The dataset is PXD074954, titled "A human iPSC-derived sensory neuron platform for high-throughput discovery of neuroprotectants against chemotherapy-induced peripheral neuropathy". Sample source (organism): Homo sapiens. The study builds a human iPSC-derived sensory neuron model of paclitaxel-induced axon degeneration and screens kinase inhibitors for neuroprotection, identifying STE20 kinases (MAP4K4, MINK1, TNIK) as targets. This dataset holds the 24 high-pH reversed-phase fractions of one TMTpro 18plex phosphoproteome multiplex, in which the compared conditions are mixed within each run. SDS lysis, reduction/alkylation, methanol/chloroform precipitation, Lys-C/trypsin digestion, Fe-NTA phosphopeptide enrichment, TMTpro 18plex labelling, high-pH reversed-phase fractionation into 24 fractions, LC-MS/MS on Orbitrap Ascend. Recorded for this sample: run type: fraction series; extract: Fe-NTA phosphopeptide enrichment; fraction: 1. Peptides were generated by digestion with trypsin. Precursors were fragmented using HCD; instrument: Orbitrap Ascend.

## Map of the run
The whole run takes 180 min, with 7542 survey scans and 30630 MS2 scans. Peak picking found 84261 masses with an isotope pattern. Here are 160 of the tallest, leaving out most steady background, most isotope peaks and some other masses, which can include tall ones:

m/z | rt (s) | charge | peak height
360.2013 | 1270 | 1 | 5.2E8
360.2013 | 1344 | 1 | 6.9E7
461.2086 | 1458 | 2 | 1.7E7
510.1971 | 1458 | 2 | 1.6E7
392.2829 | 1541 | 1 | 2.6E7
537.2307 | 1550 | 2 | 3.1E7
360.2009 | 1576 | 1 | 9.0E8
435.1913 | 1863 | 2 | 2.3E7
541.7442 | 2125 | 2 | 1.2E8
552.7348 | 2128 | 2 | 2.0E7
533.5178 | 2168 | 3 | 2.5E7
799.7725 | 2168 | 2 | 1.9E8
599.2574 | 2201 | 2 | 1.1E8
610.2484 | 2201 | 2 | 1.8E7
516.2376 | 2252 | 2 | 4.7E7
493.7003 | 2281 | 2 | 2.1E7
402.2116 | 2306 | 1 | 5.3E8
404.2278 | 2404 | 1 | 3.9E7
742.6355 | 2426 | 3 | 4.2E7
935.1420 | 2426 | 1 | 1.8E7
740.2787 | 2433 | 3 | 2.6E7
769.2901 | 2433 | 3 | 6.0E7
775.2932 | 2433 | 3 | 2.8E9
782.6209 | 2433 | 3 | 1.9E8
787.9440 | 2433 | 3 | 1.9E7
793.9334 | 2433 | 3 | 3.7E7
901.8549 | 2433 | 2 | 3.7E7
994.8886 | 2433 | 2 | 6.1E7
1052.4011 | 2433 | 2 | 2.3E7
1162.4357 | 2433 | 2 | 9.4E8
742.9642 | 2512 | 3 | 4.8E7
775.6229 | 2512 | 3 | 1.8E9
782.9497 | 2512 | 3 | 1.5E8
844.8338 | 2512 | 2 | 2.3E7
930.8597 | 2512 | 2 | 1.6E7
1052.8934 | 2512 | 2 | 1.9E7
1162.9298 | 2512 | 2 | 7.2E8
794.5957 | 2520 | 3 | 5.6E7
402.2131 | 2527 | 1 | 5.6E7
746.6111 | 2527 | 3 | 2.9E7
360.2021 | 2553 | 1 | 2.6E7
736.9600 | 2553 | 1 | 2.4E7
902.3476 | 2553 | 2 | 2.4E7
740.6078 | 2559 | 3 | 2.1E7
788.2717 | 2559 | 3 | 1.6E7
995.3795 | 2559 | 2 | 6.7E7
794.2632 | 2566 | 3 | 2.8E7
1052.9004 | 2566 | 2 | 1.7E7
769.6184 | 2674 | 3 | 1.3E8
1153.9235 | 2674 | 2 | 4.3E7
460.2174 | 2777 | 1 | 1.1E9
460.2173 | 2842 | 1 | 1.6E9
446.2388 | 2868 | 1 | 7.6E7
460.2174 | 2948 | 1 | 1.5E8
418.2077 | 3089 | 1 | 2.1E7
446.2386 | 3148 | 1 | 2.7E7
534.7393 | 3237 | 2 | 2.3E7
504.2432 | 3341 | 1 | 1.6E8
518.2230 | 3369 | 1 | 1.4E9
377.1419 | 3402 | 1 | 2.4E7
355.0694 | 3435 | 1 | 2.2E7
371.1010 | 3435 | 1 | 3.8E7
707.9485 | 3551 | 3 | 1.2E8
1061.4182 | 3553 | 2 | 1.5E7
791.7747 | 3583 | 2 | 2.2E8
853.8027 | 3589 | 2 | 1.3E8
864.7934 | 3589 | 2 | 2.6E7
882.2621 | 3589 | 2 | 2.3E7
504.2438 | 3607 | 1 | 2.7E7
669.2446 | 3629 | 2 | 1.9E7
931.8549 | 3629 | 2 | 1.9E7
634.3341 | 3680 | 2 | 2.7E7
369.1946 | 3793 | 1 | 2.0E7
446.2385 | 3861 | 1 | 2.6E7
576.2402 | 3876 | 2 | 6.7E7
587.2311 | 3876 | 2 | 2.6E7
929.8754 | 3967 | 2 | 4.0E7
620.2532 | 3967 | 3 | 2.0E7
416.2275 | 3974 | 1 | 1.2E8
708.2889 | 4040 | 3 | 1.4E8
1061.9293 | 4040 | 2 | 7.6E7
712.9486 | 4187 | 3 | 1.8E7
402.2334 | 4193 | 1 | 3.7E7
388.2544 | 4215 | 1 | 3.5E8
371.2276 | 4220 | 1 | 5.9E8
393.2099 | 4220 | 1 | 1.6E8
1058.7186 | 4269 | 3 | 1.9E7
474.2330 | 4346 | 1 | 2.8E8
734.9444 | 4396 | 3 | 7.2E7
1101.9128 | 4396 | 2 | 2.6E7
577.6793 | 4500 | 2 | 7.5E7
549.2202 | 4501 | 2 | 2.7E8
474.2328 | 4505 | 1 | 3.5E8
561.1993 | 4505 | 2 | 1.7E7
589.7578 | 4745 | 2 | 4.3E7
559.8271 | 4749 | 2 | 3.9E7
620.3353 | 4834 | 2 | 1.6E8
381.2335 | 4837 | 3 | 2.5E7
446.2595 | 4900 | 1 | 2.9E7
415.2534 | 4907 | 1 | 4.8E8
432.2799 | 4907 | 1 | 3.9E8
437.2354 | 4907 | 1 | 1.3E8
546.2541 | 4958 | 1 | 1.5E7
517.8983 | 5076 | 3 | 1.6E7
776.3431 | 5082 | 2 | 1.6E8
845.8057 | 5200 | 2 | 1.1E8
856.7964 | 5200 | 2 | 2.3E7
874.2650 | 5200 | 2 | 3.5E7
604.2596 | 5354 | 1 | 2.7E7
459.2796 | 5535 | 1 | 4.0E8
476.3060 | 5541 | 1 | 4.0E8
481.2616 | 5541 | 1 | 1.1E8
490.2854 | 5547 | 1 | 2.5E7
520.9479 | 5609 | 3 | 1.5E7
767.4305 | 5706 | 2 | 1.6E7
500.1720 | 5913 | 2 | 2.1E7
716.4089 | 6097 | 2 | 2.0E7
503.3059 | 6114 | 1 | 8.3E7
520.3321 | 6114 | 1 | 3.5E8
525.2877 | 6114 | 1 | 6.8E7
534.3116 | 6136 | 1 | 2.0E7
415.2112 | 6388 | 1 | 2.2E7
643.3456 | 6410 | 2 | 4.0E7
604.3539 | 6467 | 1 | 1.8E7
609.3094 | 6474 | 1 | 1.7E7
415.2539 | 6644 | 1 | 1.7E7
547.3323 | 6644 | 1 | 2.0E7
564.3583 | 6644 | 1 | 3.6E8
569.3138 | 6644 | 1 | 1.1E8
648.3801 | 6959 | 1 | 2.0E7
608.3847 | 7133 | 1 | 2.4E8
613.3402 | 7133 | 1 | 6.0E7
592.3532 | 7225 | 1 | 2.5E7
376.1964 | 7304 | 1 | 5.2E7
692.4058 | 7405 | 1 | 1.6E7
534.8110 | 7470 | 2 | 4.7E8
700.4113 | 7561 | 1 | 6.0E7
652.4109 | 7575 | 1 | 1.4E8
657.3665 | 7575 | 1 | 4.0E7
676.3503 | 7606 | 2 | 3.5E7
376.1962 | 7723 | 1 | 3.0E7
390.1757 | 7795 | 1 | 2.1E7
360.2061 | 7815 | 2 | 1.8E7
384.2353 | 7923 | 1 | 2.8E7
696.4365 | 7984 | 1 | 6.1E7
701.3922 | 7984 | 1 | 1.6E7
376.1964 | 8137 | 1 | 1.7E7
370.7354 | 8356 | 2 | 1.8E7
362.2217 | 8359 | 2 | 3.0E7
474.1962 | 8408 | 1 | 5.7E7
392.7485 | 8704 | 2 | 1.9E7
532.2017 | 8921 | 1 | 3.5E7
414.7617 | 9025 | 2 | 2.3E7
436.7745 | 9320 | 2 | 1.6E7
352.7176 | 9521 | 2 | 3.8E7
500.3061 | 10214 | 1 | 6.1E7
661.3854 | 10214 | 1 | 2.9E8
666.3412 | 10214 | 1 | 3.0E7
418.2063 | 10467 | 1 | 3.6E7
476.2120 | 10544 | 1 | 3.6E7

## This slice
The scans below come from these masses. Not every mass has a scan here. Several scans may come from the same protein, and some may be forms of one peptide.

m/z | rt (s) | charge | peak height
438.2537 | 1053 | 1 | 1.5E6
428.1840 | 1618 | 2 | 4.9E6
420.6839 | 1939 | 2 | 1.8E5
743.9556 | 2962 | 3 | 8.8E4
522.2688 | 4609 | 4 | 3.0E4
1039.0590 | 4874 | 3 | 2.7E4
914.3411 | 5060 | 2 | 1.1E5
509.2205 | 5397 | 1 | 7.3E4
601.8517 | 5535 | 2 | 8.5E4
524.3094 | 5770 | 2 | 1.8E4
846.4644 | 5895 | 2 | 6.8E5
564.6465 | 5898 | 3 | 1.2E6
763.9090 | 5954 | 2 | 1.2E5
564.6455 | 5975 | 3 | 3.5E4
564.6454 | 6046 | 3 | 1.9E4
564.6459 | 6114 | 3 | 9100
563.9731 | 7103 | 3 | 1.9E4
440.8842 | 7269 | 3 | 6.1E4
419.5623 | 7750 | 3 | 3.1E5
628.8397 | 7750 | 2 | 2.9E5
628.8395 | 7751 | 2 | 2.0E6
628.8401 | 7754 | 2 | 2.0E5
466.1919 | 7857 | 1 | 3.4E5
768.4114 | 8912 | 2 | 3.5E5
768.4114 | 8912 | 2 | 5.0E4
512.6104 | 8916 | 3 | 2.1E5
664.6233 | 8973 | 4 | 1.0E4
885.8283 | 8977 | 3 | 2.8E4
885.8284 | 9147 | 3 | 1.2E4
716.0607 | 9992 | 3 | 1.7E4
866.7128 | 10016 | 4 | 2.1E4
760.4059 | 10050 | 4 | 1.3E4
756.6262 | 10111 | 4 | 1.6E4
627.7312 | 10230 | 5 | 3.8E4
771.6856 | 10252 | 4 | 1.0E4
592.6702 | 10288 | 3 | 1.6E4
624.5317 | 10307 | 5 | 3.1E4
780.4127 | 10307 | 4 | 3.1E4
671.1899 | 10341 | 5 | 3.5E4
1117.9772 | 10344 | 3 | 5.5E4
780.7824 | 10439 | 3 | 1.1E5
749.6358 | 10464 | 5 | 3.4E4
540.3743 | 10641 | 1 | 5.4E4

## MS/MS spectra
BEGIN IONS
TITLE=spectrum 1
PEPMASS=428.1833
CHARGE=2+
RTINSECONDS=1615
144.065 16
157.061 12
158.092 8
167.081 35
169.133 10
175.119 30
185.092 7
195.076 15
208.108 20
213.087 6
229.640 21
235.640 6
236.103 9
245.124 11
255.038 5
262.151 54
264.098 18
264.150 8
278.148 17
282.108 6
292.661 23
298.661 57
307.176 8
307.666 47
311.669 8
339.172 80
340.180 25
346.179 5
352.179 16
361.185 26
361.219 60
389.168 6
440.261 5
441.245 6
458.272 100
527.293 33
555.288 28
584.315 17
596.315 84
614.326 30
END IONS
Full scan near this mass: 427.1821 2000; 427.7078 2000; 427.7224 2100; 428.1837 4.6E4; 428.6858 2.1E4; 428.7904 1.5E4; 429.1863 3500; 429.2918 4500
Annotation: 144.065 [b1]; 158.092 [y1-NH3]; 175.119 [y1]; 213.087 [b2-H2O]; 229.640 [y4^2+]; 245.124 [y2-NH3]; 255.038 [int(SS(ph))]; 262.151 [y2]; 264.150 [y5-H3PO4^2+]; 307.666 [y6-H3PO4^2+]; 361.219 [y3]; 440.261 [y4-H2O]; 441.245 [y4-NH3]; 458.272 [y4]; 527.293 [y5-H3PO4]; 614.326 [y6-H3PO4]
Proposed sequence: (ac)-TSS(ph)PVSR 0.95

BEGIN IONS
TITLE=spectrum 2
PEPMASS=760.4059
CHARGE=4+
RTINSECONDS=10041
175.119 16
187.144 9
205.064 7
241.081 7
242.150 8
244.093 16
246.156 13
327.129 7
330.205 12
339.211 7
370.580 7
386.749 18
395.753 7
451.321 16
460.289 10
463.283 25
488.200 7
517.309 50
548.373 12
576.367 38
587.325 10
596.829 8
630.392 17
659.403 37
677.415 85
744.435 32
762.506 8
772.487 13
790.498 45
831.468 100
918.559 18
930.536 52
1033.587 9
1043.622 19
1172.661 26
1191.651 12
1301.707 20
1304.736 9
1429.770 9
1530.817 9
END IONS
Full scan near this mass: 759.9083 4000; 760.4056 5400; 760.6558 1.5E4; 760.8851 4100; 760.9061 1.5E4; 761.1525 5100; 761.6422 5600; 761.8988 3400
Annotation: 175.119 [y1]; 205.064 [int(GM(ox))]; 242.150 [int(IQ)]; 244.093 [int(QD)]; 246.156 [y2]; 460.289 [y4]; 463.283 [b2]; 488.200 [int(TQEE)]; 517.309 [y5]; 548.373 [a3]; 576.367 [b3]; 630.392 [y6]; 659.403 [b4-H2O]; 677.415 [b4]; 744.435 [y7]; 762.506 [a5]; 772.487 [b5-H2O]; 790.498 [b5]; 831.468 [y8]; 918.559 [b6]; 930.536 [y9]; 1033.587 [b7]; 1043.622 [y10]; 1172.661 [y11]; 1191.651 [b9]; 1301.707 [y12]; 1304.736 [b10]; 1429.770 [y13]; 1530.817 [y14]
Proposed sequence: (tmtpro)-GTITIQDTGIGM(ox)TQEELVSNLGTIAR 0.99

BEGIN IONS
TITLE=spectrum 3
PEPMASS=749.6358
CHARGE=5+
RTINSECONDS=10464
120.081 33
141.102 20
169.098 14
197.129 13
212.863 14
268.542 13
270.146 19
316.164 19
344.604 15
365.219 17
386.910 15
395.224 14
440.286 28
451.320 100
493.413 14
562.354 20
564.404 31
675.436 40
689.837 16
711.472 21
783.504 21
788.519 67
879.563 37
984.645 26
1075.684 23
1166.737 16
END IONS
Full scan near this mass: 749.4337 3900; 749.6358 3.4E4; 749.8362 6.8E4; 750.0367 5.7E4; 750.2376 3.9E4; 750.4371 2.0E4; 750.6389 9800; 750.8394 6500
Annotation: 120.081 [Imm-F]; 141.102 [int(PA-CO)]; 169.098 [int(PA)]; 197.129 [int(PV)]; 270.146 [int(PAT)]; 316.164 [int(PAF)]; 365.219 [int(PVPA)]; 440.286 [y5^2+]; 451.320 [y1]; 562.354 [b3]; 564.404 [y2]; 675.436 [b4]; 711.472 [y3]; 788.519 [b5]; 879.563 [y5]; 984.645 [b7]; 1075.684 [y7]; 1166.737 [b9-H3PO4]
Proposed sequence: (tmtpro)-LGSLLPVLS(ph)PTSLPSPLPATLETPVPAFLK(tmtpro) 0.60; or (tmtpro)-LGSLLPVLSPTSLPS(ph)PLPATLETPVPAFLK(tmtpro) 0.15; or (tmtpro)-LGSLLPVLSPTSLPSPLPATLET(ph)PVPAFLK(tmtpro) 0.10
The peaks do not settle the modification site.

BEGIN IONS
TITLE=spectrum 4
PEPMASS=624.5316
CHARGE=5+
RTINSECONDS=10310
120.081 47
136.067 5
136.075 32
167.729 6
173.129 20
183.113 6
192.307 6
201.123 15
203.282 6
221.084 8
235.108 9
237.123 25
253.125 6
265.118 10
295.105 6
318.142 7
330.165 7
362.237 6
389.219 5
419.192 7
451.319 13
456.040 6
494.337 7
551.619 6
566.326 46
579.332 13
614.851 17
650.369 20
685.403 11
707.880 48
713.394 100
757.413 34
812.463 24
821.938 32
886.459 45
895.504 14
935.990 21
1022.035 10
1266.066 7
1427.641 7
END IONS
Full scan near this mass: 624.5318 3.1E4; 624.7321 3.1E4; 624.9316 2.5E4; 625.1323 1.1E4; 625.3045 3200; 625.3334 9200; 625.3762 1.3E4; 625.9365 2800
Annotation: 120.081 [Imm-F]; 136.075 [Imm-Y]; 173.129 [int(VT-CO)]; 183.113 [int(VT-H2O)]; 201.123 [int(VT)]; 235.108 [int(YA)]; 237.123 [int(TY-CO)]; 265.118 [int(TY)]; 330.165 [int(TVE)]; 362.237 [b1]; 451.319 [y1]; 566.326 [b3]; 579.332 [y7^2+]; 614.851 [y8^2+]; 650.369 [y9^2+]; 685.403 [a4]; 707.880 [y10^2+]; 713.394 [b4]; 757.413 [y11^2+]; 812.463 [b5]; 821.938 [y12^2+]; 886.459 [y13^2+]; 895.504 [b6-H2O]; 935.990 [y14^2+]; 1022.035 [y16^2+]
Proposed sequence: (tmtpro)-GFGFVTYATVEEVDAAMNARPHK(tmtpro) 0.99

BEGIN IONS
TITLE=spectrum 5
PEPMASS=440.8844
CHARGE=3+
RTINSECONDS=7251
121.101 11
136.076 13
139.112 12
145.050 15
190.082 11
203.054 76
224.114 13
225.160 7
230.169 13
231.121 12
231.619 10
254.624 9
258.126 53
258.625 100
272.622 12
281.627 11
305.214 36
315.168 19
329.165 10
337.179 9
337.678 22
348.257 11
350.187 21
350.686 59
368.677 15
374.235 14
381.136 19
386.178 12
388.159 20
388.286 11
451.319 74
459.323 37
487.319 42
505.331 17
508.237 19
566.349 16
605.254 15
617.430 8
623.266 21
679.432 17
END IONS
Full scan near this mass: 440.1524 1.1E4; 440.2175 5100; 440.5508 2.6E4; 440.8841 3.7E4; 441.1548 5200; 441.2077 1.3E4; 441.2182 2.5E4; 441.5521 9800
Annotation: nothing assigned
Proposed sequence: not identified

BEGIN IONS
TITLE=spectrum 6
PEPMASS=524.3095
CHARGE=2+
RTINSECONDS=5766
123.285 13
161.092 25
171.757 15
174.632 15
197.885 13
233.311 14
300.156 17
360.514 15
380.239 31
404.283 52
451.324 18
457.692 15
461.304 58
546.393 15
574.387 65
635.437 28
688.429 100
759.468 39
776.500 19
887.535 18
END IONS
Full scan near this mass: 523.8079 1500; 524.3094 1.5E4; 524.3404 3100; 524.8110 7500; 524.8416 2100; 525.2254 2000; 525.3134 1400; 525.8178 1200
Annotation: 161.092 [y2]; 404.283 [b1]; 461.304 [b2]; 546.393 [a3]; 574.387 [b3]; 688.429 [b4]; 759.468 [b5]; 887.535 [b6]
Proposed sequence: (tmtpro)-VGLNAQAA 0.99

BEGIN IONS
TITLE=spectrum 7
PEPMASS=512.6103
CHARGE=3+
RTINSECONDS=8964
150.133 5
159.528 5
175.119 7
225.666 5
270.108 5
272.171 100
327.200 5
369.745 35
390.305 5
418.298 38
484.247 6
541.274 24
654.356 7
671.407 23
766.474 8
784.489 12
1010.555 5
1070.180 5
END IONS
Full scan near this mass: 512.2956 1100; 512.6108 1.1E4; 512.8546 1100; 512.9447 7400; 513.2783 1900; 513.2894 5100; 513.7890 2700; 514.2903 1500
Annotation: 175.119 [y1]; 270.108 [int(GPD)]; 272.171 [y2]; 390.305 [a1]; 418.298 [b1]; 484.247 [y4]; 541.274 [y5]; 654.356 [y6]; 671.407 [b4-H3PO4]; 784.489 [b5-H3PO4]
Proposed sequence: (tmtpro)-LPS(ph)SLLGPDPR 0.90

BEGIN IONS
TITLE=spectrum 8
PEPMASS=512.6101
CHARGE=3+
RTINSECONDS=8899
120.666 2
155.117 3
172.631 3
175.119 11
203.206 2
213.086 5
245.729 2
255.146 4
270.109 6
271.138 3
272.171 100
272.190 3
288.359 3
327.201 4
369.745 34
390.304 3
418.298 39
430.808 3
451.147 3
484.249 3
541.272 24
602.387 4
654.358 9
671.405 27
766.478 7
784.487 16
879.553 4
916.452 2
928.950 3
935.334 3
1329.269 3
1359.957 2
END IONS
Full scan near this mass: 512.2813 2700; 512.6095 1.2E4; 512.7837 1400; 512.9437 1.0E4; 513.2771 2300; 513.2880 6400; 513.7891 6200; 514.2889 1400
Same precursor as scan 7. A modification may sit on another residue here, which would move the fragments between the two sites. Shared peaks include scan 7's b1, y1, y2, y4, y5 and y6.
Annotation: 175.119 [y1]; 213.086 [int(PD)]; 255.146 [y2-NH3]; 270.109 [int(GPD)]; 271.138 [y5^2+]; 272.171 [y2]; 390.304 [a1]; 418.298 [b1]; 484.249 [y4]; 541.272 [y5]; 602.387 [b3]; 654.358 [y6]; 671.405 [b4-H3PO4]; 784.487 [b5-H3PO4]
Proposed sequence: (tmtpro)-LPSS(ph)LLGPDPR 0.90

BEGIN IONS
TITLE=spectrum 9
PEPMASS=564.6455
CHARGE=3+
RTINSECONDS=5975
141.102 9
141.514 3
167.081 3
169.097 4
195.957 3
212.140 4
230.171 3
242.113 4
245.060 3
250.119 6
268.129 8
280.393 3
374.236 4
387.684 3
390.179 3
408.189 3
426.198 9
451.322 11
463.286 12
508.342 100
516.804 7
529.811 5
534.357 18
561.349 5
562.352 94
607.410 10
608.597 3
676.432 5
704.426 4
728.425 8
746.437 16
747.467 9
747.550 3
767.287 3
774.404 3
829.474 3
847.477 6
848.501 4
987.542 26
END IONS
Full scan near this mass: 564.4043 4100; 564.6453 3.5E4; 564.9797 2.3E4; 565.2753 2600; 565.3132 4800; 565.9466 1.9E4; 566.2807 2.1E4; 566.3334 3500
Annotation: 374.236 [y5-H3PO4^2+]; 451.322 [y1]; 463.286 [b2]; 508.342 [y2]; 516.804 [y8-H3PO4^2+]; 534.357 [a3]; 562.352 [b3]; 607.410 [y3]; 676.432 [y4-H3PO4]; 728.425 [b5-H2O]; 746.437 [b5]; 747.467 [y5-H3PO4]; 774.404 [y4]; 829.474 [b6-H2O]; 847.477 [b6]; 987.542 [b8-H3PO4]
Proposed sequence: (tmtpro)-TGVPSTAS(ph)VGK(tmtpro) 0.99

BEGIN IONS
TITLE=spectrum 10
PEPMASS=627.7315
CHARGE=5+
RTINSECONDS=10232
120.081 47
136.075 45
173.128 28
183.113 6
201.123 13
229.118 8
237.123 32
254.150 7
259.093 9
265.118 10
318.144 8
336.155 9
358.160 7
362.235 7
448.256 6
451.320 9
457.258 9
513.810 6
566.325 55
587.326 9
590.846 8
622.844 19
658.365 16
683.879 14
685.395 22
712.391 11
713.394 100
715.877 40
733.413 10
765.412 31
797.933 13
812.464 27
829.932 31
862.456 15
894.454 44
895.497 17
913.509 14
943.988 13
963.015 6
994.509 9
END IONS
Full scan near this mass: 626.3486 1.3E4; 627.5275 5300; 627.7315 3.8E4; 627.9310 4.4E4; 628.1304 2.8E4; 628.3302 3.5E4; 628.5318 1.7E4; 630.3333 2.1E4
Relative to scan 4, the neutral mass is about 16.00 Da heavier. Recurring here: that scan's b1, b3, b4, b5 and y1. Moved by the same mass, divided by the ion's charge: scan 4's y7^2+ to 587.326, y8^2+ to 622.844, y9^2+ to 658.365, y10^2+ to 715.877, y11^2+ to 765.412.
Annotation: 120.081 [Imm-F]; 136.075 [Imm-Y]; 173.128 [int(VT-CO)]; 183.113 [int(VT-H2O)]; 201.123 [int(VT)]; 229.118 [int(VE)]; 237.123 [int(TY-CO)]; 259.093 [int(EE)]; 265.118 [int(TY)]; 318.144 [int(TYA-H2O)]; 336.155 [int(TYA)]; 358.160 [int(VEE)]; 362.235 [b1]; 451.320 [y1]; 513.810 [y6^2+]; 566.325 [b3]; 587.326 [y7^2+]; 590.846 [y8-CH4SO^2+]; 622.844 [y8^2+]; 658.365 [y9^2+]; 683.879 [y10-CH4SO^2+]; 685.395 [a4]; 713.394 [b4]; 715.877 [y10^2+]; 733.413 [y11-CH4SO^2+]; 765.412 [y11^2+]; 797.933 [y12-CH4SO^2+]; 812.464 [b5]; 829.932 [y12^2+]; 862.456 [y13-CH4SO^2+]; 894.454 [y13^2+]; 895.497 [b6-H2O]; 913.509 [b6]; 943.988 [y14^2+]; 994.509 [y15^2+]
Proposed sequence: (tmtpro)-GFGFVTYATVEEVDAAM(ox)NARPHK(tmtpro) 0.99

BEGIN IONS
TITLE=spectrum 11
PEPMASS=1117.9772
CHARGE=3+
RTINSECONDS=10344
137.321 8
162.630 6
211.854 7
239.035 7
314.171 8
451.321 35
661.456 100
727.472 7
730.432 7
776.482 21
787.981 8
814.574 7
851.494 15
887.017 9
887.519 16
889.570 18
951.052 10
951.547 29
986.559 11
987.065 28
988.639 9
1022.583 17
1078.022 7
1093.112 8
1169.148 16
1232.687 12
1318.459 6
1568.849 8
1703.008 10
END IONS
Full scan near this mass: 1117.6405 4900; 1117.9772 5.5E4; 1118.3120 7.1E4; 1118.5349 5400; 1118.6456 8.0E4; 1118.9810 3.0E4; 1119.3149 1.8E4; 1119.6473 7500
Annotation: 314.171 [int(LEA)]; 451.321 [y1]; 661.456 [y3]; 727.472 [b4-NH3]; 730.432 [b11^2+]; 776.482 [y4]; 851.494 [b13^2+]; 887.017 [b14^2+]; 887.519 [b14^2+ M+1]; 889.570 [y5]; 951.052 [b15^2+]; 986.559 [b16^2+]; 988.639 [y6]
Proposed sequence: (tmtpro)-GIIRPGTAFELLEAQAATGYVIDPIK(tmtpro) 0.90

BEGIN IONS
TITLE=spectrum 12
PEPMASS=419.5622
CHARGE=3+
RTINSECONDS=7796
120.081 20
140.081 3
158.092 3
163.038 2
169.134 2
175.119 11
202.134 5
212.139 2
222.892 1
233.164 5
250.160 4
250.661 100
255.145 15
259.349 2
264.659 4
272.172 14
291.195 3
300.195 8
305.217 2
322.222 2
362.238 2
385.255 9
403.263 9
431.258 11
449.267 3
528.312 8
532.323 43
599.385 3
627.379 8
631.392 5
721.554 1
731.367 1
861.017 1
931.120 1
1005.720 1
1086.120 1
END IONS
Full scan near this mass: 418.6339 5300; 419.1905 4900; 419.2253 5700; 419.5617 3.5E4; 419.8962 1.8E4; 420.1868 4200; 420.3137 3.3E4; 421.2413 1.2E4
Annotation: 120.081 [Imm-F]; 158.092 [y1-NH3]; 175.119 [y1]; 255.145 [y2-NH3]; 272.172 [y2]; 305.217 [intact tag]; 362.238 [b1]; 385.255 [y3]; 431.258 [b2-H3PO4]; 528.312 [b3-H3PO4]; 532.323 [y4]; 627.379 [b4-H3PO4]; 631.392 [y5]
Proposed sequence: (tmtpro)-GS(ph)PVFLPR 0.99

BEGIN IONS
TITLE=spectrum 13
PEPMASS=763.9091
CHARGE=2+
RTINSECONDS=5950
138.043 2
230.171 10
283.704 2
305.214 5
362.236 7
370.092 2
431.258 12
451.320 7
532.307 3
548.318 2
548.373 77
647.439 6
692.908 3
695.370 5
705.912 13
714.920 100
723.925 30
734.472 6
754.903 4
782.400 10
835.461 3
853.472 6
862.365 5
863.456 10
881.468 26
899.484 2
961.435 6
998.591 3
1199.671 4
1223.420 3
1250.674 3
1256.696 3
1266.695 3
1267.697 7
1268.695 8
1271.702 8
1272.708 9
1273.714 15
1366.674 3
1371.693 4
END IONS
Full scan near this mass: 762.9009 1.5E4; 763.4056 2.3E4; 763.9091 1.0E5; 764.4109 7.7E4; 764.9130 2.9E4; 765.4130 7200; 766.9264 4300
Annotation: 305.214 [intact tag]; 362.236 [b1]; 431.258 [b2-H3PO4]; 451.320 [y1]; 532.307 [b3-H3PO4]; 548.373 [y2]; 647.439 [y3]; 695.370 [b4-H3PO4]; 714.920 [precursor-H3PO4^2+]; 734.472 [y4]; 754.903 [precursor-H2O^2+]; 782.400 [b5-H3PO4]; 862.365 [b5-H2O]; 881.468 [b6-H3PO4]; 961.435 [b6-H2O]; 998.591 [y6]
Proposed sequence: (tmtpro)-GS(ph)TYSVPK(tmtpro) 0.98

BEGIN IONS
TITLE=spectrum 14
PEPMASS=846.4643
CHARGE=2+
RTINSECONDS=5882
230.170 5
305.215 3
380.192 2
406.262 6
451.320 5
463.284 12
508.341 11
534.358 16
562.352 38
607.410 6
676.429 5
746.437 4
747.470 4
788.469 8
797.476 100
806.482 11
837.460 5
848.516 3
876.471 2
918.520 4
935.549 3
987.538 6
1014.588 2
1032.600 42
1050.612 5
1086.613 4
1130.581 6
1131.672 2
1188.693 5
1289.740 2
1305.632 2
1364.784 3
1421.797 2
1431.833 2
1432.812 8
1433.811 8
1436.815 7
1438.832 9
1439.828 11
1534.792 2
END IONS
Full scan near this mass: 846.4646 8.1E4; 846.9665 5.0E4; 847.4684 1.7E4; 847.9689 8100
The same neutral mass as scan 9, at another charge, but 2 min earlier. The peaks in common include that scan's b2, b3, b5, y1, y2 and y3.
Annotation: 305.215 [intact tag]; 406.262 [b1]; 451.320 [y1]; 463.284 [b2]; 508.341 [y2]; 534.358 [a3]; 562.352 [b3]; 607.410 [y3]; 676.429 [y4-H3PO4]; 746.437 [b5]; 747.470 [y5-H3PO4]; 797.476 [precursor-H3PO4^2+]; 837.460 [precursor-H2O^2+]; 848.516 [y6-H3PO4]; 918.520 [b7]; 935.549 [y7-H3PO4]; 987.538 [b8-H3PO4]; 1032.600 [y8-H3PO4]; 1086.613 [b9-H3PO4]; 1130.581 [y8]; 1131.672 [y9-H3PO4]; 1188.693 [y10-H3PO4]
Proposed sequence: (tmtpro)-TGVPSTAS(ph)VGK(tmtpro) 0.99

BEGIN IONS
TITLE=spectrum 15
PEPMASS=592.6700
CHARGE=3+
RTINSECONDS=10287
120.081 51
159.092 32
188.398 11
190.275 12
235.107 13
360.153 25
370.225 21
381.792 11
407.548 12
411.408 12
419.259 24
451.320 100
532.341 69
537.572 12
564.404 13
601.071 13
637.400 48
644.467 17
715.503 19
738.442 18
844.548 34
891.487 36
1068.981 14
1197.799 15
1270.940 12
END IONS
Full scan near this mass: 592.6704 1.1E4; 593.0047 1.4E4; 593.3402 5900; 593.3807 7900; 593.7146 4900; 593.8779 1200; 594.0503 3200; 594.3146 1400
Annotation: 120.081 [Imm-F]; 159.092 [Imm-W]; 360.153 [int(PFD)]; 419.259 [b1]; 451.320 [y1]; 532.341 [b2]; 637.400 [y2]; 738.442 [y3]; 891.487 [b5]
Proposed sequence: (tmtpro)-NLPFDFTWK(tmtpro) 0.95

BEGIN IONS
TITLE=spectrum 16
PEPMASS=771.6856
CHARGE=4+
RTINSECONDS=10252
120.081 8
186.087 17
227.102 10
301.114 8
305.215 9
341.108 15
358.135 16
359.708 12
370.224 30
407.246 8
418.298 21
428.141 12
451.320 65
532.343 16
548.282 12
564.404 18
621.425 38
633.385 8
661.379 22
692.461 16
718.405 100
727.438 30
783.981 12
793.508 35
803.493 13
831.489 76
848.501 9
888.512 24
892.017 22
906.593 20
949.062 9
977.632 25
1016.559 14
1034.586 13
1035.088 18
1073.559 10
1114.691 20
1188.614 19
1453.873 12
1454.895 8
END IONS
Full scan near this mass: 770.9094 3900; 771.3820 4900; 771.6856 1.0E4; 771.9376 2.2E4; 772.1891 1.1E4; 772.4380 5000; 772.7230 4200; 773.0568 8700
Annotation: 186.087 [int(GQ)]; 227.102 [int(PE)]; 301.114 [int(NEG)]; 305.215 [intact tag]; 358.135 [int(GQGD)]; 418.298 [b1]; 451.320 [y1]; 532.343 [b2]; 548.282 [int(PELHA)]; 564.404 [y2]; 621.425 [y3]; 633.385 [a3]; 661.379 [b3]; 692.461 [y4]; 718.405 [b4]; 727.438 [y11^2+]; 783.981 [y12^2+]; 793.508 [y5]; 803.493 [a5]; 831.489 [b5]; 848.501 [y13^2+]; 888.512 [b6]; 892.017 [y14^2+]; 906.593 [y6]; 977.632 [y7]; 1016.559 [b7]; 1034.586 [y17^2+]; 1035.088 [y17^2+ M+1]; 1114.691 [y8]; 1188.614 [b9]; 1453.873 [y11]
Proposed sequence: (tmtpro)-INEGIGQGDLSELPELHALTAGLK(tmtpro) 0.99

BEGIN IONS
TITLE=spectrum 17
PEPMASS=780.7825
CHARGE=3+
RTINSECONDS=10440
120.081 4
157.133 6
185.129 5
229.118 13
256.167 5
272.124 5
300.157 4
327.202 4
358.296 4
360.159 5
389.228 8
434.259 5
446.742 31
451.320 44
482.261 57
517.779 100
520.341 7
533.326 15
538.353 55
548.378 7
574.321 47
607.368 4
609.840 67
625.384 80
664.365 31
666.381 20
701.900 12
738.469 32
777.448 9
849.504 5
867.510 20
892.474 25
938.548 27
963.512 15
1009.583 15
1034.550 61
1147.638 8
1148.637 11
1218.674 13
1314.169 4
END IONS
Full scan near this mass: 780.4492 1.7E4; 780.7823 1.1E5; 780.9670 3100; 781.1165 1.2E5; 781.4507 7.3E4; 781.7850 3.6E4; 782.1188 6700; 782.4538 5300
Annotation: 157.133 [int(AL-CO)]; 185.129 [int(AL)]; 229.118 [int(LD)]; 256.167 [int(AAL)]; 272.124 [int(AAE)]; 300.157 [int(LDA)]; 327.202 [int(AALA)]; 360.159 [int(MLD)]; 434.259 [b1]; 451.320 [y1]; 520.341 [y2-H2O]; 533.326 [b2]; 538.353 [y2]; 607.368 [y3-H2O]; 625.384 [y3]; 664.365 [b3]; 738.469 [y4]; 777.448 [b4]; 849.504 [y5-H2O]; 867.510 [y5]; 892.474 [b5]; 938.548 [y6]; 963.512 [b6]; 1009.583 [y7]; 1034.550 [b7]; 1147.638 [b8]; 1148.637 [b8 M+1]; 1218.674 [b9]
Proposed sequence: (tmtpro)-EVMLDAALALAAEISSK(tmtpro) 0.99

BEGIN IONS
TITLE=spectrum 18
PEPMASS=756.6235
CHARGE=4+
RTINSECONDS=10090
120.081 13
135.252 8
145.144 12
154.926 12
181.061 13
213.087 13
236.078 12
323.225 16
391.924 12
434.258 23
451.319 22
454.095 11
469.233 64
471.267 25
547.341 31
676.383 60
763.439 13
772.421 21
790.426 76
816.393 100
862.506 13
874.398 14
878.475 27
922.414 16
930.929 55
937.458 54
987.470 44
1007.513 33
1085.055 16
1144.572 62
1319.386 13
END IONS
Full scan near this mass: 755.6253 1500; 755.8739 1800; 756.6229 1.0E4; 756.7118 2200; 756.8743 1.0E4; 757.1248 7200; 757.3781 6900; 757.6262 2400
Annotation: 120.081 [Imm-F]; 213.087 [int(DP)]; 434.258 [b1]; 547.341 [b2]; 676.383 [b3]; 763.439 [y6]; 772.421 [b4-H2O]; 790.426 [b4]; 816.393 [y13^2+]; 878.475 [y7]; 922.414 [y15-NH3^2+]; 930.929 [y15^2+]; 937.458 [b5]; 987.470 [y16^2+]; 1007.513 [y8]; 1144.572 [y9]
Proposed sequence: (tmtpro)-EIENM(ox)ILNDPDFQHEDLNFLTR 0.99

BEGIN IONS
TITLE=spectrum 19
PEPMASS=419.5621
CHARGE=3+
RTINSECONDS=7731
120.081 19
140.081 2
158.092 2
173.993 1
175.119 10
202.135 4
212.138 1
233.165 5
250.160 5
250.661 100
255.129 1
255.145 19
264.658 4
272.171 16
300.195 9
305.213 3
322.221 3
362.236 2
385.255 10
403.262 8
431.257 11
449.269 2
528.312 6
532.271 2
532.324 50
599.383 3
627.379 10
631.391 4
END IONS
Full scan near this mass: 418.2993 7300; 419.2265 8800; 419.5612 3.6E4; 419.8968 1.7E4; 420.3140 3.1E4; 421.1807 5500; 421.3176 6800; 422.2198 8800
The same precursor as scan 12. Shared peaks include scan 12's b1, y1, y2, y3, y4 and y5.
Annotation: 120.081 [Imm-F]; 158.092 [y1-NH3]; 175.119 [y1]; 255.145 [y2-NH3]; 272.171 [y2]; 305.213 [intact tag]; 362.236 [b1]; 385.255 [y3]; 431.257 [b2-H3PO4]; 528.312 [b3-H3PO4]; 532.324 [y4]; 627.379 [b4-H3PO4]; 631.391 [y5]
Proposed sequence: (tmtpro)-GS(ph)PVFLPR 0.99

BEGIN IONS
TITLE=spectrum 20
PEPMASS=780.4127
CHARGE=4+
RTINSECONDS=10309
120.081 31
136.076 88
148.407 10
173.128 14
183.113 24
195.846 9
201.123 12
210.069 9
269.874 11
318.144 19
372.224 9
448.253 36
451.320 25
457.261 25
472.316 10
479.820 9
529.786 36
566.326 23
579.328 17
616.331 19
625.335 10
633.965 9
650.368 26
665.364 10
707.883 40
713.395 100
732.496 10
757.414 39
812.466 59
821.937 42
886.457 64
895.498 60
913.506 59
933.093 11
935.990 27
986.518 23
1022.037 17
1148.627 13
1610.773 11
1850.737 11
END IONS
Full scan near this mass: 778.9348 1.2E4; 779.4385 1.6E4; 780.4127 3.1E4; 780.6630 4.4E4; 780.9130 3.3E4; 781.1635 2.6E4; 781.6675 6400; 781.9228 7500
The same neutral mass as scan 4, at another charge and at about the same time. The peaks in common include that scan's y7^2+, y9^2+, y10^2+, y11^2+, y12^2+, y13^2+, y14^2+ and y16^2+.
Annotation: 120.081 [Imm-F]; 136.076 [Imm-Y]; 173.128 [int(VT-CO)]; 183.113 [int(VT-H2O)]; 201.123 [int(VT)]; 451.320 [y1]; 566.326 [b3]; 579.328 [y7^2+]; 650.368 [y9^2+]; 707.883 [y10^2+]; 713.395 [b4]; 757.414 [y11^2+]; 812.466 [b5]; 821.937 [y12^2+]; 886.457 [y13^2+]; 895.498 [b6-H2O]; 913.506 [b6]; 935.990 [y14^2+]; 986.518 [y15^2+]; 1022.037 [y16^2+]
Proposed sequence: (tmtpro)-GFGFVTYATVEEVDAAMNARPHK(tmtpro) 0.99

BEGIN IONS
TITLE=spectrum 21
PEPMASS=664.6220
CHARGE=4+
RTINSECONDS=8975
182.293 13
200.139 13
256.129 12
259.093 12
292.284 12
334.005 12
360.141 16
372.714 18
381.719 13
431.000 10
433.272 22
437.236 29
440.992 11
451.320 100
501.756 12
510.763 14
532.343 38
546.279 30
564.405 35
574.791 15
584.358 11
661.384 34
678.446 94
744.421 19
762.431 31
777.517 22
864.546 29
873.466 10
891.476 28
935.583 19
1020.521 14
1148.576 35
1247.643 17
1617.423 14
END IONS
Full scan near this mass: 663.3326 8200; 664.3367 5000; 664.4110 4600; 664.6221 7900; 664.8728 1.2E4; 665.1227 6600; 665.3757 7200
Annotation: 259.093 [int(EE)]; 360.141 [int(ETE)]; 433.272 [b1]; 451.320 [y1]; 532.343 [b2]; 564.405 [y2]; 661.384 [b3]; 678.446 [y3]; 744.421 [b4-H2O]; 762.431 [b4]; 777.517 [y4]; 864.546 [y5]; 873.466 [b5-H2O]; 891.476 [b5]; 935.583 [y6]; 1020.521 [b6]; 1148.576 [b8]; 1247.643 [b9]
Proposed sequence: (tmtpro)-QVETEEAGVVTTATASVNLK(tmtpro) 0.99

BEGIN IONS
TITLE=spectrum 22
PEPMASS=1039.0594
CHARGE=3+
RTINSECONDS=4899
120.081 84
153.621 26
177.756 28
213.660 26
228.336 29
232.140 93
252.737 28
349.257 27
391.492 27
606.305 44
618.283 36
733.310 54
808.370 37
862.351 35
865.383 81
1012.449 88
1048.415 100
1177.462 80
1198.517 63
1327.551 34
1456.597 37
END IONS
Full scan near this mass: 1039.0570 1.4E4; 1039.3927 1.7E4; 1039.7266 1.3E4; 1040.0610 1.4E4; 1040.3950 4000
Annotation: 120.081 [Imm-F]; 232.140 [y2]; 606.305 [b3]; 618.283 [y5]; 733.310 [y6]; 808.370 [b5]; 862.351 [y7]; 865.383 [b6]; 1012.449 [b7]; 1048.415 [y9]; 1177.462 [y10]; 1198.517 [b9]; 1327.551 [b10]; 1456.597 [b11]
Proposed sequence: (tmtpro)-DGESDGFADEEES(ph)GEEGEEDQEEGR 0.99

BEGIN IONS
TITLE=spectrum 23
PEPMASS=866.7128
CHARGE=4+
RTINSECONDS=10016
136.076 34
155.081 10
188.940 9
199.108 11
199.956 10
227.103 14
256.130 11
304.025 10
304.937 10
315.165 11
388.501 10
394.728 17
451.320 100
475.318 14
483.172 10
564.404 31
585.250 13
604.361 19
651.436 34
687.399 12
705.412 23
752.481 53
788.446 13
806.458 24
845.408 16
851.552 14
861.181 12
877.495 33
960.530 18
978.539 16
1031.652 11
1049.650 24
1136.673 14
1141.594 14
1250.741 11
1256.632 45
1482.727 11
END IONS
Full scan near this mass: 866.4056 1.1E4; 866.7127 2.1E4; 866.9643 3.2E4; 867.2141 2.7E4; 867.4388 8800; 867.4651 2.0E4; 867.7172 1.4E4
Annotation: 136.076 [Imm-Y]; 199.108 [int(PT)]; 227.103 [int(PE)]; 315.165 [int(LNS)]; 451.320 [y1]; 475.318 [b2]; 564.404 [y2]; 585.250 [int(PETQE)]; 604.361 [b3]; 651.436 [y3]; 687.399 [b4-H2O]; 705.412 [b4]; 752.481 [y4]; 788.446 [b5-H2O]; 806.458 [b5]; 851.552 [y5]; 877.495 [b6]; 960.530 [b7-H2O]; 978.539 [b7]; 1031.652 [y7-H2O]; 1049.650 [y7]; 1136.673 [y8]; 1141.594 [b8]; 1250.741 [y9]; 1256.632 [b9]; 1482.727 [b11]
Proposed sequence: (tmtpro)-GLETTATYDPETQEFILNSPTVTSIK(tmtpro) 0.99

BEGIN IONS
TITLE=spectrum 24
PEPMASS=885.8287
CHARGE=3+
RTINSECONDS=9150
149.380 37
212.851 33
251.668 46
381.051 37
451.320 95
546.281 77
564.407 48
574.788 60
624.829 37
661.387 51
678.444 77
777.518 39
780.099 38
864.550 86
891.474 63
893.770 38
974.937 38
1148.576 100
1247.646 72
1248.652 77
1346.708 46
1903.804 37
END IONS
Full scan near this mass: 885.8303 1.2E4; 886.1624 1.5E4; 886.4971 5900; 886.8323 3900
Same neutral mass as scan 21, in a different charge state, but 3 min later. Shared peaks include that scan's b5, b8, b9, y1, y2, y3, y4 and y5.
Annotation: 451.320 [y1]; 564.407 [y2]; 661.387 [b3]; 678.444 [y3]; 777.518 [y4]; 864.550 [y5]; 891.474 [b5]; 1148.576 [b8]; 1247.646 [b9]; 1248.652 [b9 M+1]; 1346.708 [b10]
Proposed sequence: (tmtpro)-QVETEEAGVVTTATASVNLK(tmtpro) 0.99

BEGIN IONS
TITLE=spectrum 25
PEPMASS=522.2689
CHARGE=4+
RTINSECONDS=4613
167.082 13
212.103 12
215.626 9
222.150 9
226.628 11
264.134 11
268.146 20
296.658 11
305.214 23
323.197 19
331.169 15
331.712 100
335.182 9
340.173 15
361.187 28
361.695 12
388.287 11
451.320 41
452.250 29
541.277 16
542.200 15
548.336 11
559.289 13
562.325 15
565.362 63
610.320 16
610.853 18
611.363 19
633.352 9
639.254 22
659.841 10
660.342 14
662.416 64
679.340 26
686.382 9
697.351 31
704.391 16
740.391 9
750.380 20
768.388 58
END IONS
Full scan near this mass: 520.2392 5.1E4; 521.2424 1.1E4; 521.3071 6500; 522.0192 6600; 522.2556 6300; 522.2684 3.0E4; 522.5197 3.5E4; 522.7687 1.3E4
Annotation: 212.103 [int(PN)]; 305.214 [intact tag]; 323.197 [y3-NH3^2+]; 331.712 [y3^2+]; 451.320 [y1]; 452.250 [b1]; 548.336 [y2-NH3]; 562.325 [y8-H3PO4^2+]; 565.362 [y2]; 610.320 [b3]; 610.853 [y9-H3PO4^2+]; 633.352 [b4-CH4SO]; 659.841 [y9^2+]; 660.342 [y9^2+ M+1]; 662.416 [y3]; 679.340 [b4-H2O]; 697.351 [b4]; 704.391 [b5-CH4SO]; 740.391 [a5]; 750.380 [b5-H2O]; 768.388 [b5]
Proposed sequence: (tmtpro)-M(ox)TGSAPPPS(ph)PTPNK(tmtpro) 0.55; or (tmtpro)-M(ox)TGSAPPPSPT(ph)PNK(tmtpro) 0.45
The peaks do not settle the modification site.

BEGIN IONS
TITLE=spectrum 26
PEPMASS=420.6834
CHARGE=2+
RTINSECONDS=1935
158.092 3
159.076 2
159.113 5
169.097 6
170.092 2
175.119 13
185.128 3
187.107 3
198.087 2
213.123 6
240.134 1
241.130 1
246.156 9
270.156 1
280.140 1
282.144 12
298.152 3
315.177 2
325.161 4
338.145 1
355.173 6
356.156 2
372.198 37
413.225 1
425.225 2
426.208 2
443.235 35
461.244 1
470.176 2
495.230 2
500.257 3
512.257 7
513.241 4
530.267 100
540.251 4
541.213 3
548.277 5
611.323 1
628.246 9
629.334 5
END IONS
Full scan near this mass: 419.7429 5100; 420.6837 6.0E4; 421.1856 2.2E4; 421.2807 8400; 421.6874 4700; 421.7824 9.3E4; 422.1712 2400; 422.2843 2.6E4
Annotation: 158.092 [y1-NH3]; 159.076 [int(SA)]; 159.113 [int(VS-CO)]; 169.097 [int(VS-H2O)]; 175.119 [y1]; 185.128 [a2]; 187.107 [int(VS)]; 213.123 [b2]; 246.156 [y2]; 282.144 [b3-H2O]; 315.177 [y3-H3PO4]; 372.198 [y4-H3PO4]; 443.235 [y5-H3PO4]; 470.176 [y4]; 530.267 [y6-H3PO4]; 541.213 [y5]; 628.246 [y6]; 629.334 [y7-H3PO4]
Proposed sequence: (ac)-AVSAGS(ph)AR 0.99

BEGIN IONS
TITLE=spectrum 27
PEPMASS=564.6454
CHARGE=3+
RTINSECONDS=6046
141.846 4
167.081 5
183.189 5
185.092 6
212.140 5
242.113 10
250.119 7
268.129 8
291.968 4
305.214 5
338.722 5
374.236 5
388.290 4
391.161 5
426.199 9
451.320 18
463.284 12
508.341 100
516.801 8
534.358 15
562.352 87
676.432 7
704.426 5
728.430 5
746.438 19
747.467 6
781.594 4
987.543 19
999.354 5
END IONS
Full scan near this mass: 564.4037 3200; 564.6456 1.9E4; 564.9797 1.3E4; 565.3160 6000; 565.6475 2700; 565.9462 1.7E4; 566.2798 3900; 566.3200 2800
Same precursor as scan 9. The peaks in common include scan 9's b2, b3, b5, y1 and y2.
Annotation: 167.081 [int(PS-H2O)]; 185.092 [int(PS)]; 305.214 [intact tag]; 338.722 [y4-H3PO4^2+]; 374.236 [y5-H3PO4^2+]; 451.320 [y1]; 463.284 [b2]; 508.341 [y2]; 516.801 [y8-H3PO4^2+]; 534.358 [a3]; 562.352 [b3]; 676.432 [y4-H3PO4]; 728.430 [b5-H2O]; 746.438 [b5]; 747.467 [y5-H3PO4]; 987.543 [b8-H3PO4]
Proposed sequence: (tmtpro)-TGVPSTAS(ph)VGK(tmtpro) 0.98

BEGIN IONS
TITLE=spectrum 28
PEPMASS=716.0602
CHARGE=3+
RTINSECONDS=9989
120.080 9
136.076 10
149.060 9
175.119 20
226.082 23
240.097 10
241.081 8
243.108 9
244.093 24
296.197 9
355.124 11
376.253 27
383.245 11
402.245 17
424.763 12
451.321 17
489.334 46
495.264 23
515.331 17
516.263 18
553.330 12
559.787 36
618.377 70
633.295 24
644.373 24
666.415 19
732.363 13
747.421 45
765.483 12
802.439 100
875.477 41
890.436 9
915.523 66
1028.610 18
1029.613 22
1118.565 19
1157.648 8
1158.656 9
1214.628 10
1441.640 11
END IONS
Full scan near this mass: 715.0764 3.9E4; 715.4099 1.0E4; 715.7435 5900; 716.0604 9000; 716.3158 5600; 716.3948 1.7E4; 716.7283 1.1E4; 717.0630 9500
Annotation: 175.119 [y1]; 226.082 [int(NE-H2O)]; 243.108 [int(QN)]; 244.093 [int(NE)]; 376.253 [b1]; 402.245 [y4]; 489.334 [b2]; 515.331 [y5]; 618.377 [b3]; 644.373 [y6]; 747.421 [b4]; 802.439 [y8]; 875.477 [b5]; 915.523 [y9]; 1028.610 [y10]; 1029.613 [y10 M+1]; 1118.565 [b7]; 1157.648 [y11]; 1158.656 [y11 M+1]; 1214.628 [b8-NH3]
Proposed sequence: (tmtpro)-ALEEQNELLSAELGGLR 0.99

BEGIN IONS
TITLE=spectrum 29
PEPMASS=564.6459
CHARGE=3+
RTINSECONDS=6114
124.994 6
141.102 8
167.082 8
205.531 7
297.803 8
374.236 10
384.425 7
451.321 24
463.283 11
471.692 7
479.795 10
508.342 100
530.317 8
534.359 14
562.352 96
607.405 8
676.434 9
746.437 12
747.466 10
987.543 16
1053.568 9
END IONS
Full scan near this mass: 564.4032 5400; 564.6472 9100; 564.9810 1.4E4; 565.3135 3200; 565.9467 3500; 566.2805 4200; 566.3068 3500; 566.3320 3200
Same precursor as scan 9, but 2 min later. The peaks in common include scan 9's b2, b3, b5, y1, y2 and y3.
Annotation: 374.236 [y5-H3PO4^2+]; 451.321 [y1]; 463.283 [b2]; 508.342 [y2]; 534.359 [a3]; 562.352 [b3]; 607.405 [y3]; 676.434 [y4-H3PO4]; 746.437 [b5]; 747.466 [y5-H3PO4]; 987.543 [b8-H3PO4]
Proposed sequence: (tmtpro)-TGVPSTAS(ph)VGK(tmtpro) 0.98

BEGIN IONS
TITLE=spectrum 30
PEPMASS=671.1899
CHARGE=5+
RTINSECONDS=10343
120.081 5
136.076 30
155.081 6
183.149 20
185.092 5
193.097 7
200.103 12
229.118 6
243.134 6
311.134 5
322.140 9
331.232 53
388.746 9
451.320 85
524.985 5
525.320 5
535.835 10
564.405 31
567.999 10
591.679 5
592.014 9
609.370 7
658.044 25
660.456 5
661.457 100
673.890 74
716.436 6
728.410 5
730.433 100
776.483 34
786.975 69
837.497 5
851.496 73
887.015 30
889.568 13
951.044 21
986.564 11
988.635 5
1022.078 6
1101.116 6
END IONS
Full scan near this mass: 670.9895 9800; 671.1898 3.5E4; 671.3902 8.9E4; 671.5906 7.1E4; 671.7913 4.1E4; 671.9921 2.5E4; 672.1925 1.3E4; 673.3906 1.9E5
The same neutral mass as scan 11, at another charge and at about the same time. The peaks in common include that scan's b14^2+, b15^2+, b16^2+, y1, y3, y4, y5 and y6.
Annotation: 120.081 [Imm-F]; 136.076 [Imm-Y]; 155.081 [int(PG)]; 200.103 [int(AQ)]; 229.118 [int(ID)]; 243.134 [int(EL)]; 322.140 [int(TGY)]; 331.232 [y3^2+]; 388.746 [y4^2+]; 451.320 [y1]; 535.835 [b8^2+]; 564.405 [y2]; 609.370 [b9^2+]; 661.457 [y3]; 673.890 [b10^2+]; 730.433 [b11^2+]; 776.483 [y4]; 786.975 [b12^2+]; 851.496 [b13^2+]; 887.015 [b14^2+]; 889.568 [y5]; 951.044 [b15^2+]; 986.564 [b16^2+]; 988.635 [y6]; 1022.078 [b17^2+]; 1101.116 [b19^2+]
Proposed sequence: (tmtpro)-GIIRPGTAFELLEAQAATGYVIDPIK(tmtpro) 0.99

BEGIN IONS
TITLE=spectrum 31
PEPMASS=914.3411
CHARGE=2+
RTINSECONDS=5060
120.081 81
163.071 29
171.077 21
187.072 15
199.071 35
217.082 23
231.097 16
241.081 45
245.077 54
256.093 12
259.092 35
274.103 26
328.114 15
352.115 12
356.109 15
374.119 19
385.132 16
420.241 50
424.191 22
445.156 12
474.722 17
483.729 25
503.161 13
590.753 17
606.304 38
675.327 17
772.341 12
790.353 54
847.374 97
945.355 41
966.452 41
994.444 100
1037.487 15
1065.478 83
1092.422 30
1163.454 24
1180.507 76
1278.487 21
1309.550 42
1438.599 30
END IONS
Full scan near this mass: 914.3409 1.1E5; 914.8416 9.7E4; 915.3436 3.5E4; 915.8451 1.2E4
Annotation: 120.081 [Imm-F]; 163.071 [y2]; 187.072 [int(GE)]; 199.071 [int(ES-H2O)]; 217.082 [int(ES)]; 231.097 [int(EE-CO)]; 241.081 [int(EE-H2O)]; 245.077 [int(DE)]; 259.092 [int(EE)]; 274.103 [y3-H2O]; 356.109 [int(DEE-H2O)]; 374.119 [int(DEE)]; 420.241 [b1]; 445.156 [int(ADEE)]; 503.161 [int(DEEE)]; 606.304 [b3]; 675.327 [b4-H3PO4]; 790.353 [b5-H3PO4]; 847.374 [b6-H3PO4]; 945.355 [b6]; 994.444 [b7-H3PO4]; 1065.478 [b8-H3PO4]; 1092.422 [b7]; 1163.454 [b8]; 1180.507 [b9-H3PO4]; 1278.487 [b9]; 1309.550 [b10-H3PO4]; 1438.599 [b11-H3PO4]
Proposed sequence: (tmtpro)-DGES(ph)DGFADEEESG 0.99

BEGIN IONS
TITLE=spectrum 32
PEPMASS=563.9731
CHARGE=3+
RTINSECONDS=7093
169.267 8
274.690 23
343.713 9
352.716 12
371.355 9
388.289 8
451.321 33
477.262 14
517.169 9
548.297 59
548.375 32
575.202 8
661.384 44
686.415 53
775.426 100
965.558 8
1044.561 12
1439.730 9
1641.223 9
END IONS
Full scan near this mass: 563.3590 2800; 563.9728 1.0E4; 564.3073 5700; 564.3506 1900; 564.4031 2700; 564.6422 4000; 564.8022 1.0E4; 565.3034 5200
Annotation: 274.690 [y2^2+]; 352.716 [y4-H3PO4^2+]; 451.321 [y1]; 477.262 [b2]; 548.297 [b3]; 548.375 [y2]; 661.384 [b4]; 775.426 [b5]; 1044.561 [b8-H3PO4]
Proposed sequence: (tmtpro)-GDALNLSS(ph)PK(tmtpro) 0.70; or (tmtpro)-GDALNLS(ph)SPK(tmtpro) 0.30
The peaks do not settle the modification site.

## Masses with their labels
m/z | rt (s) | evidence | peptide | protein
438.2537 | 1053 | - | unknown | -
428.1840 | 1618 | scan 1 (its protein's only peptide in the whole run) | (ac)-TSS(ph)PVSR | MCRIP1 (rests on one peptide)
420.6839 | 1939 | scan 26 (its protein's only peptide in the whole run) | (ac)-AVSAGS(ph)AR | GGCX (rests on one peptide)
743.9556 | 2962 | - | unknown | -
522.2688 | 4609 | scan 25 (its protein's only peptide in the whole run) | (tmtpro)-M(ox)TGSAPPPS(ph)PTPNK(tmtpro) (site uncertain) | ZMYM2 (rests on one peptide)
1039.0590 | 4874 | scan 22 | (tmtpro)-DGESDGFADEEES(ph)GEEGEEDQEEGR | NES
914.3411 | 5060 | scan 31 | (tmtpro)-DGES(ph)DGFADEEESG | NES
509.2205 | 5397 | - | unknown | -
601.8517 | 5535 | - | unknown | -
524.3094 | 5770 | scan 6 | (tmtpro)-VGLNAQAA | NES
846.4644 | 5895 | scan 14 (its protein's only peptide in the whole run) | (tmtpro)-TGVPSTAS(ph)VGK(tmtpro) | ITPRID2 (rests on one peptide)
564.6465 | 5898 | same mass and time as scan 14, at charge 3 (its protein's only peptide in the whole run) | (tmtpro)-TGVPSTAS(ph)VGK(tmtpro) | ITPRID2 (rests on one peptide)
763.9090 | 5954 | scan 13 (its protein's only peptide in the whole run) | (tmtpro)-GS(ph)TYSVPK(tmtpro) | SPATA33 (rests on one peptide)
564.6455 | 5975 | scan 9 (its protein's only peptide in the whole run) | (tmtpro)-TGVPSTAS(ph)VGK(tmtpro) | ITPRID2 (rests on one peptide)
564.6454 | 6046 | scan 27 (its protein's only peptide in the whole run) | (tmtpro)-TGVPSTAS(ph)VGK(tmtpro) | ITPRID2 (rests on one peptide)
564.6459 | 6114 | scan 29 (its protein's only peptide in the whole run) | (tmtpro)-TGVPSTAS(ph)VGK(tmtpro) | ITPRID2 (rests on one peptide)
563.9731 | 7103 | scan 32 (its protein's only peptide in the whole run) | (tmtpro)-GDALNLSS(ph)PK(tmtpro) (site uncertain) | ZSCAN5A (or a close relative) (rests on one peptide)
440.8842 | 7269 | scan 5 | unknown | -
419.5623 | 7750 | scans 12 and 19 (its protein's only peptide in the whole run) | (tmtpro)-GS(ph)PVFLPR | CDK12 (rests on one peptide)
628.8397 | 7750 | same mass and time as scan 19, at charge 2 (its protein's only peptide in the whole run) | (tmtpro)-GS(ph)PVFLPR | CDK12 (rests on one peptide)
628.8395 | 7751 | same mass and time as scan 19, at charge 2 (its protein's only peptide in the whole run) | (tmtpro)-GS(ph)PVFLPR | CDK12 (rests on one peptide)
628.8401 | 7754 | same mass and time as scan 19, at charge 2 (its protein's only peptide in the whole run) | (tmtpro)-GS(ph)PVFLPR | CDK12 (rests on one peptide)
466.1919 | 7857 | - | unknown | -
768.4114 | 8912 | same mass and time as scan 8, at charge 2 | (tmtpro)-LPSS(ph)LLGPDPR | -
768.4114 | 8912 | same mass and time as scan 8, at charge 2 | (tmtpro)-LPSS(ph)LLGPDPR | -
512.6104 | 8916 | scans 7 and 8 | (tmtpro)-LPSS(ph)LLGPDPR | -
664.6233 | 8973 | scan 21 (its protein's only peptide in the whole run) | (tmtpro)-QVETEEAGVVTTATASVNLK(tmtpro) | PSIP1 (rests on one peptide)
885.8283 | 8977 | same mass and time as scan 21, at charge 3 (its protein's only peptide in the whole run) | (tmtpro)-QVETEEAGVVTTATASVNLK(tmtpro) | PSIP1 (rests on one peptide)
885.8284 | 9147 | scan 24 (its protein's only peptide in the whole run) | (tmtpro)-QVETEEAGVVTTATASVNLK(tmtpro) | PSIP1 (rests on one peptide)
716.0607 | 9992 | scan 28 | (tmtpro)-ALEEQNELLSAELGGLR | NES
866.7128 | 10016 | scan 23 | (tmtpro)-GLETTATYDPETQEFILNSPTVTSIK(tmtpro) | ACOX1
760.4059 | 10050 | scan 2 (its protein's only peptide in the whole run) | (tmtpro)-GTITIQDTGIGM(ox)TQEELVSNLGTIAR | TRAP1 (rests on one peptide)
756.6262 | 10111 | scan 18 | (tmtpro)-EIENM(ox)ILNDPDFQHEDLNFLTR | ACOX1
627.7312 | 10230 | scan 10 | (tmtpro)-GFGFVTYATVEEVDAAM(ox)NARPHK(tmtpro) | HNRNPA1 (or a close relative)
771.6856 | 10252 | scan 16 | (tmtpro)-INEGIGQGDLSELPELHALTAGLK(tmtpro) | ACOX1
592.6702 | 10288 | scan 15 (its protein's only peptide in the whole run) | (tmtpro)-NLPFDFTWK(tmtpro) | HNRNPM (rests on one peptide)
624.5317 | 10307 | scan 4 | (tmtpro)-GFGFVTYATVEEVDAAMNARPHK(tmtpro) | HNRNPA1 (or a close relative)
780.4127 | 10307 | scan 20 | (tmtpro)-GFGFVTYATVEEVDAAMNARPHK(tmtpro) | HNRNPA1 (or a close relative)
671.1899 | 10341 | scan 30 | (tmtpro)-GIIRPGTAFELLEAQAATGYVIDPIK(tmtpro) | PLEC
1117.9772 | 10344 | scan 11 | (tmtpro)-GIIRPGTAFELLEAQAATGYVIDPIK(tmtpro) | PLEC
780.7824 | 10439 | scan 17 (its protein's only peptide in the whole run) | (tmtpro)-EVMLDAALALAAEISSK(tmtpro) | ECH1 (rests on one peptide)
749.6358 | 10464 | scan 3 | (tmtpro)-LGSLLPVLS(ph)PTSLPSPLPATLETPVPAFLK(tmtpro) (uncertain) | NES, if the peptide is right
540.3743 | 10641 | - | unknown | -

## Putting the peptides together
- Scans 6, 22, 28 and 31: 4 peptides of Nestin (NES, P48681). These scans cover residues 28-44, 149-156 and 1406-1430 of its 1621 residues. Scan 3 may belong here too.
- Scans 16, 18 and 23: 3 peptides of Peroxisomal acyl-coenzyme A oxidase 1 (ACOX1, Q15067). These scans cover residues 35-56, 149-174 and 355-378 of its 660 residues.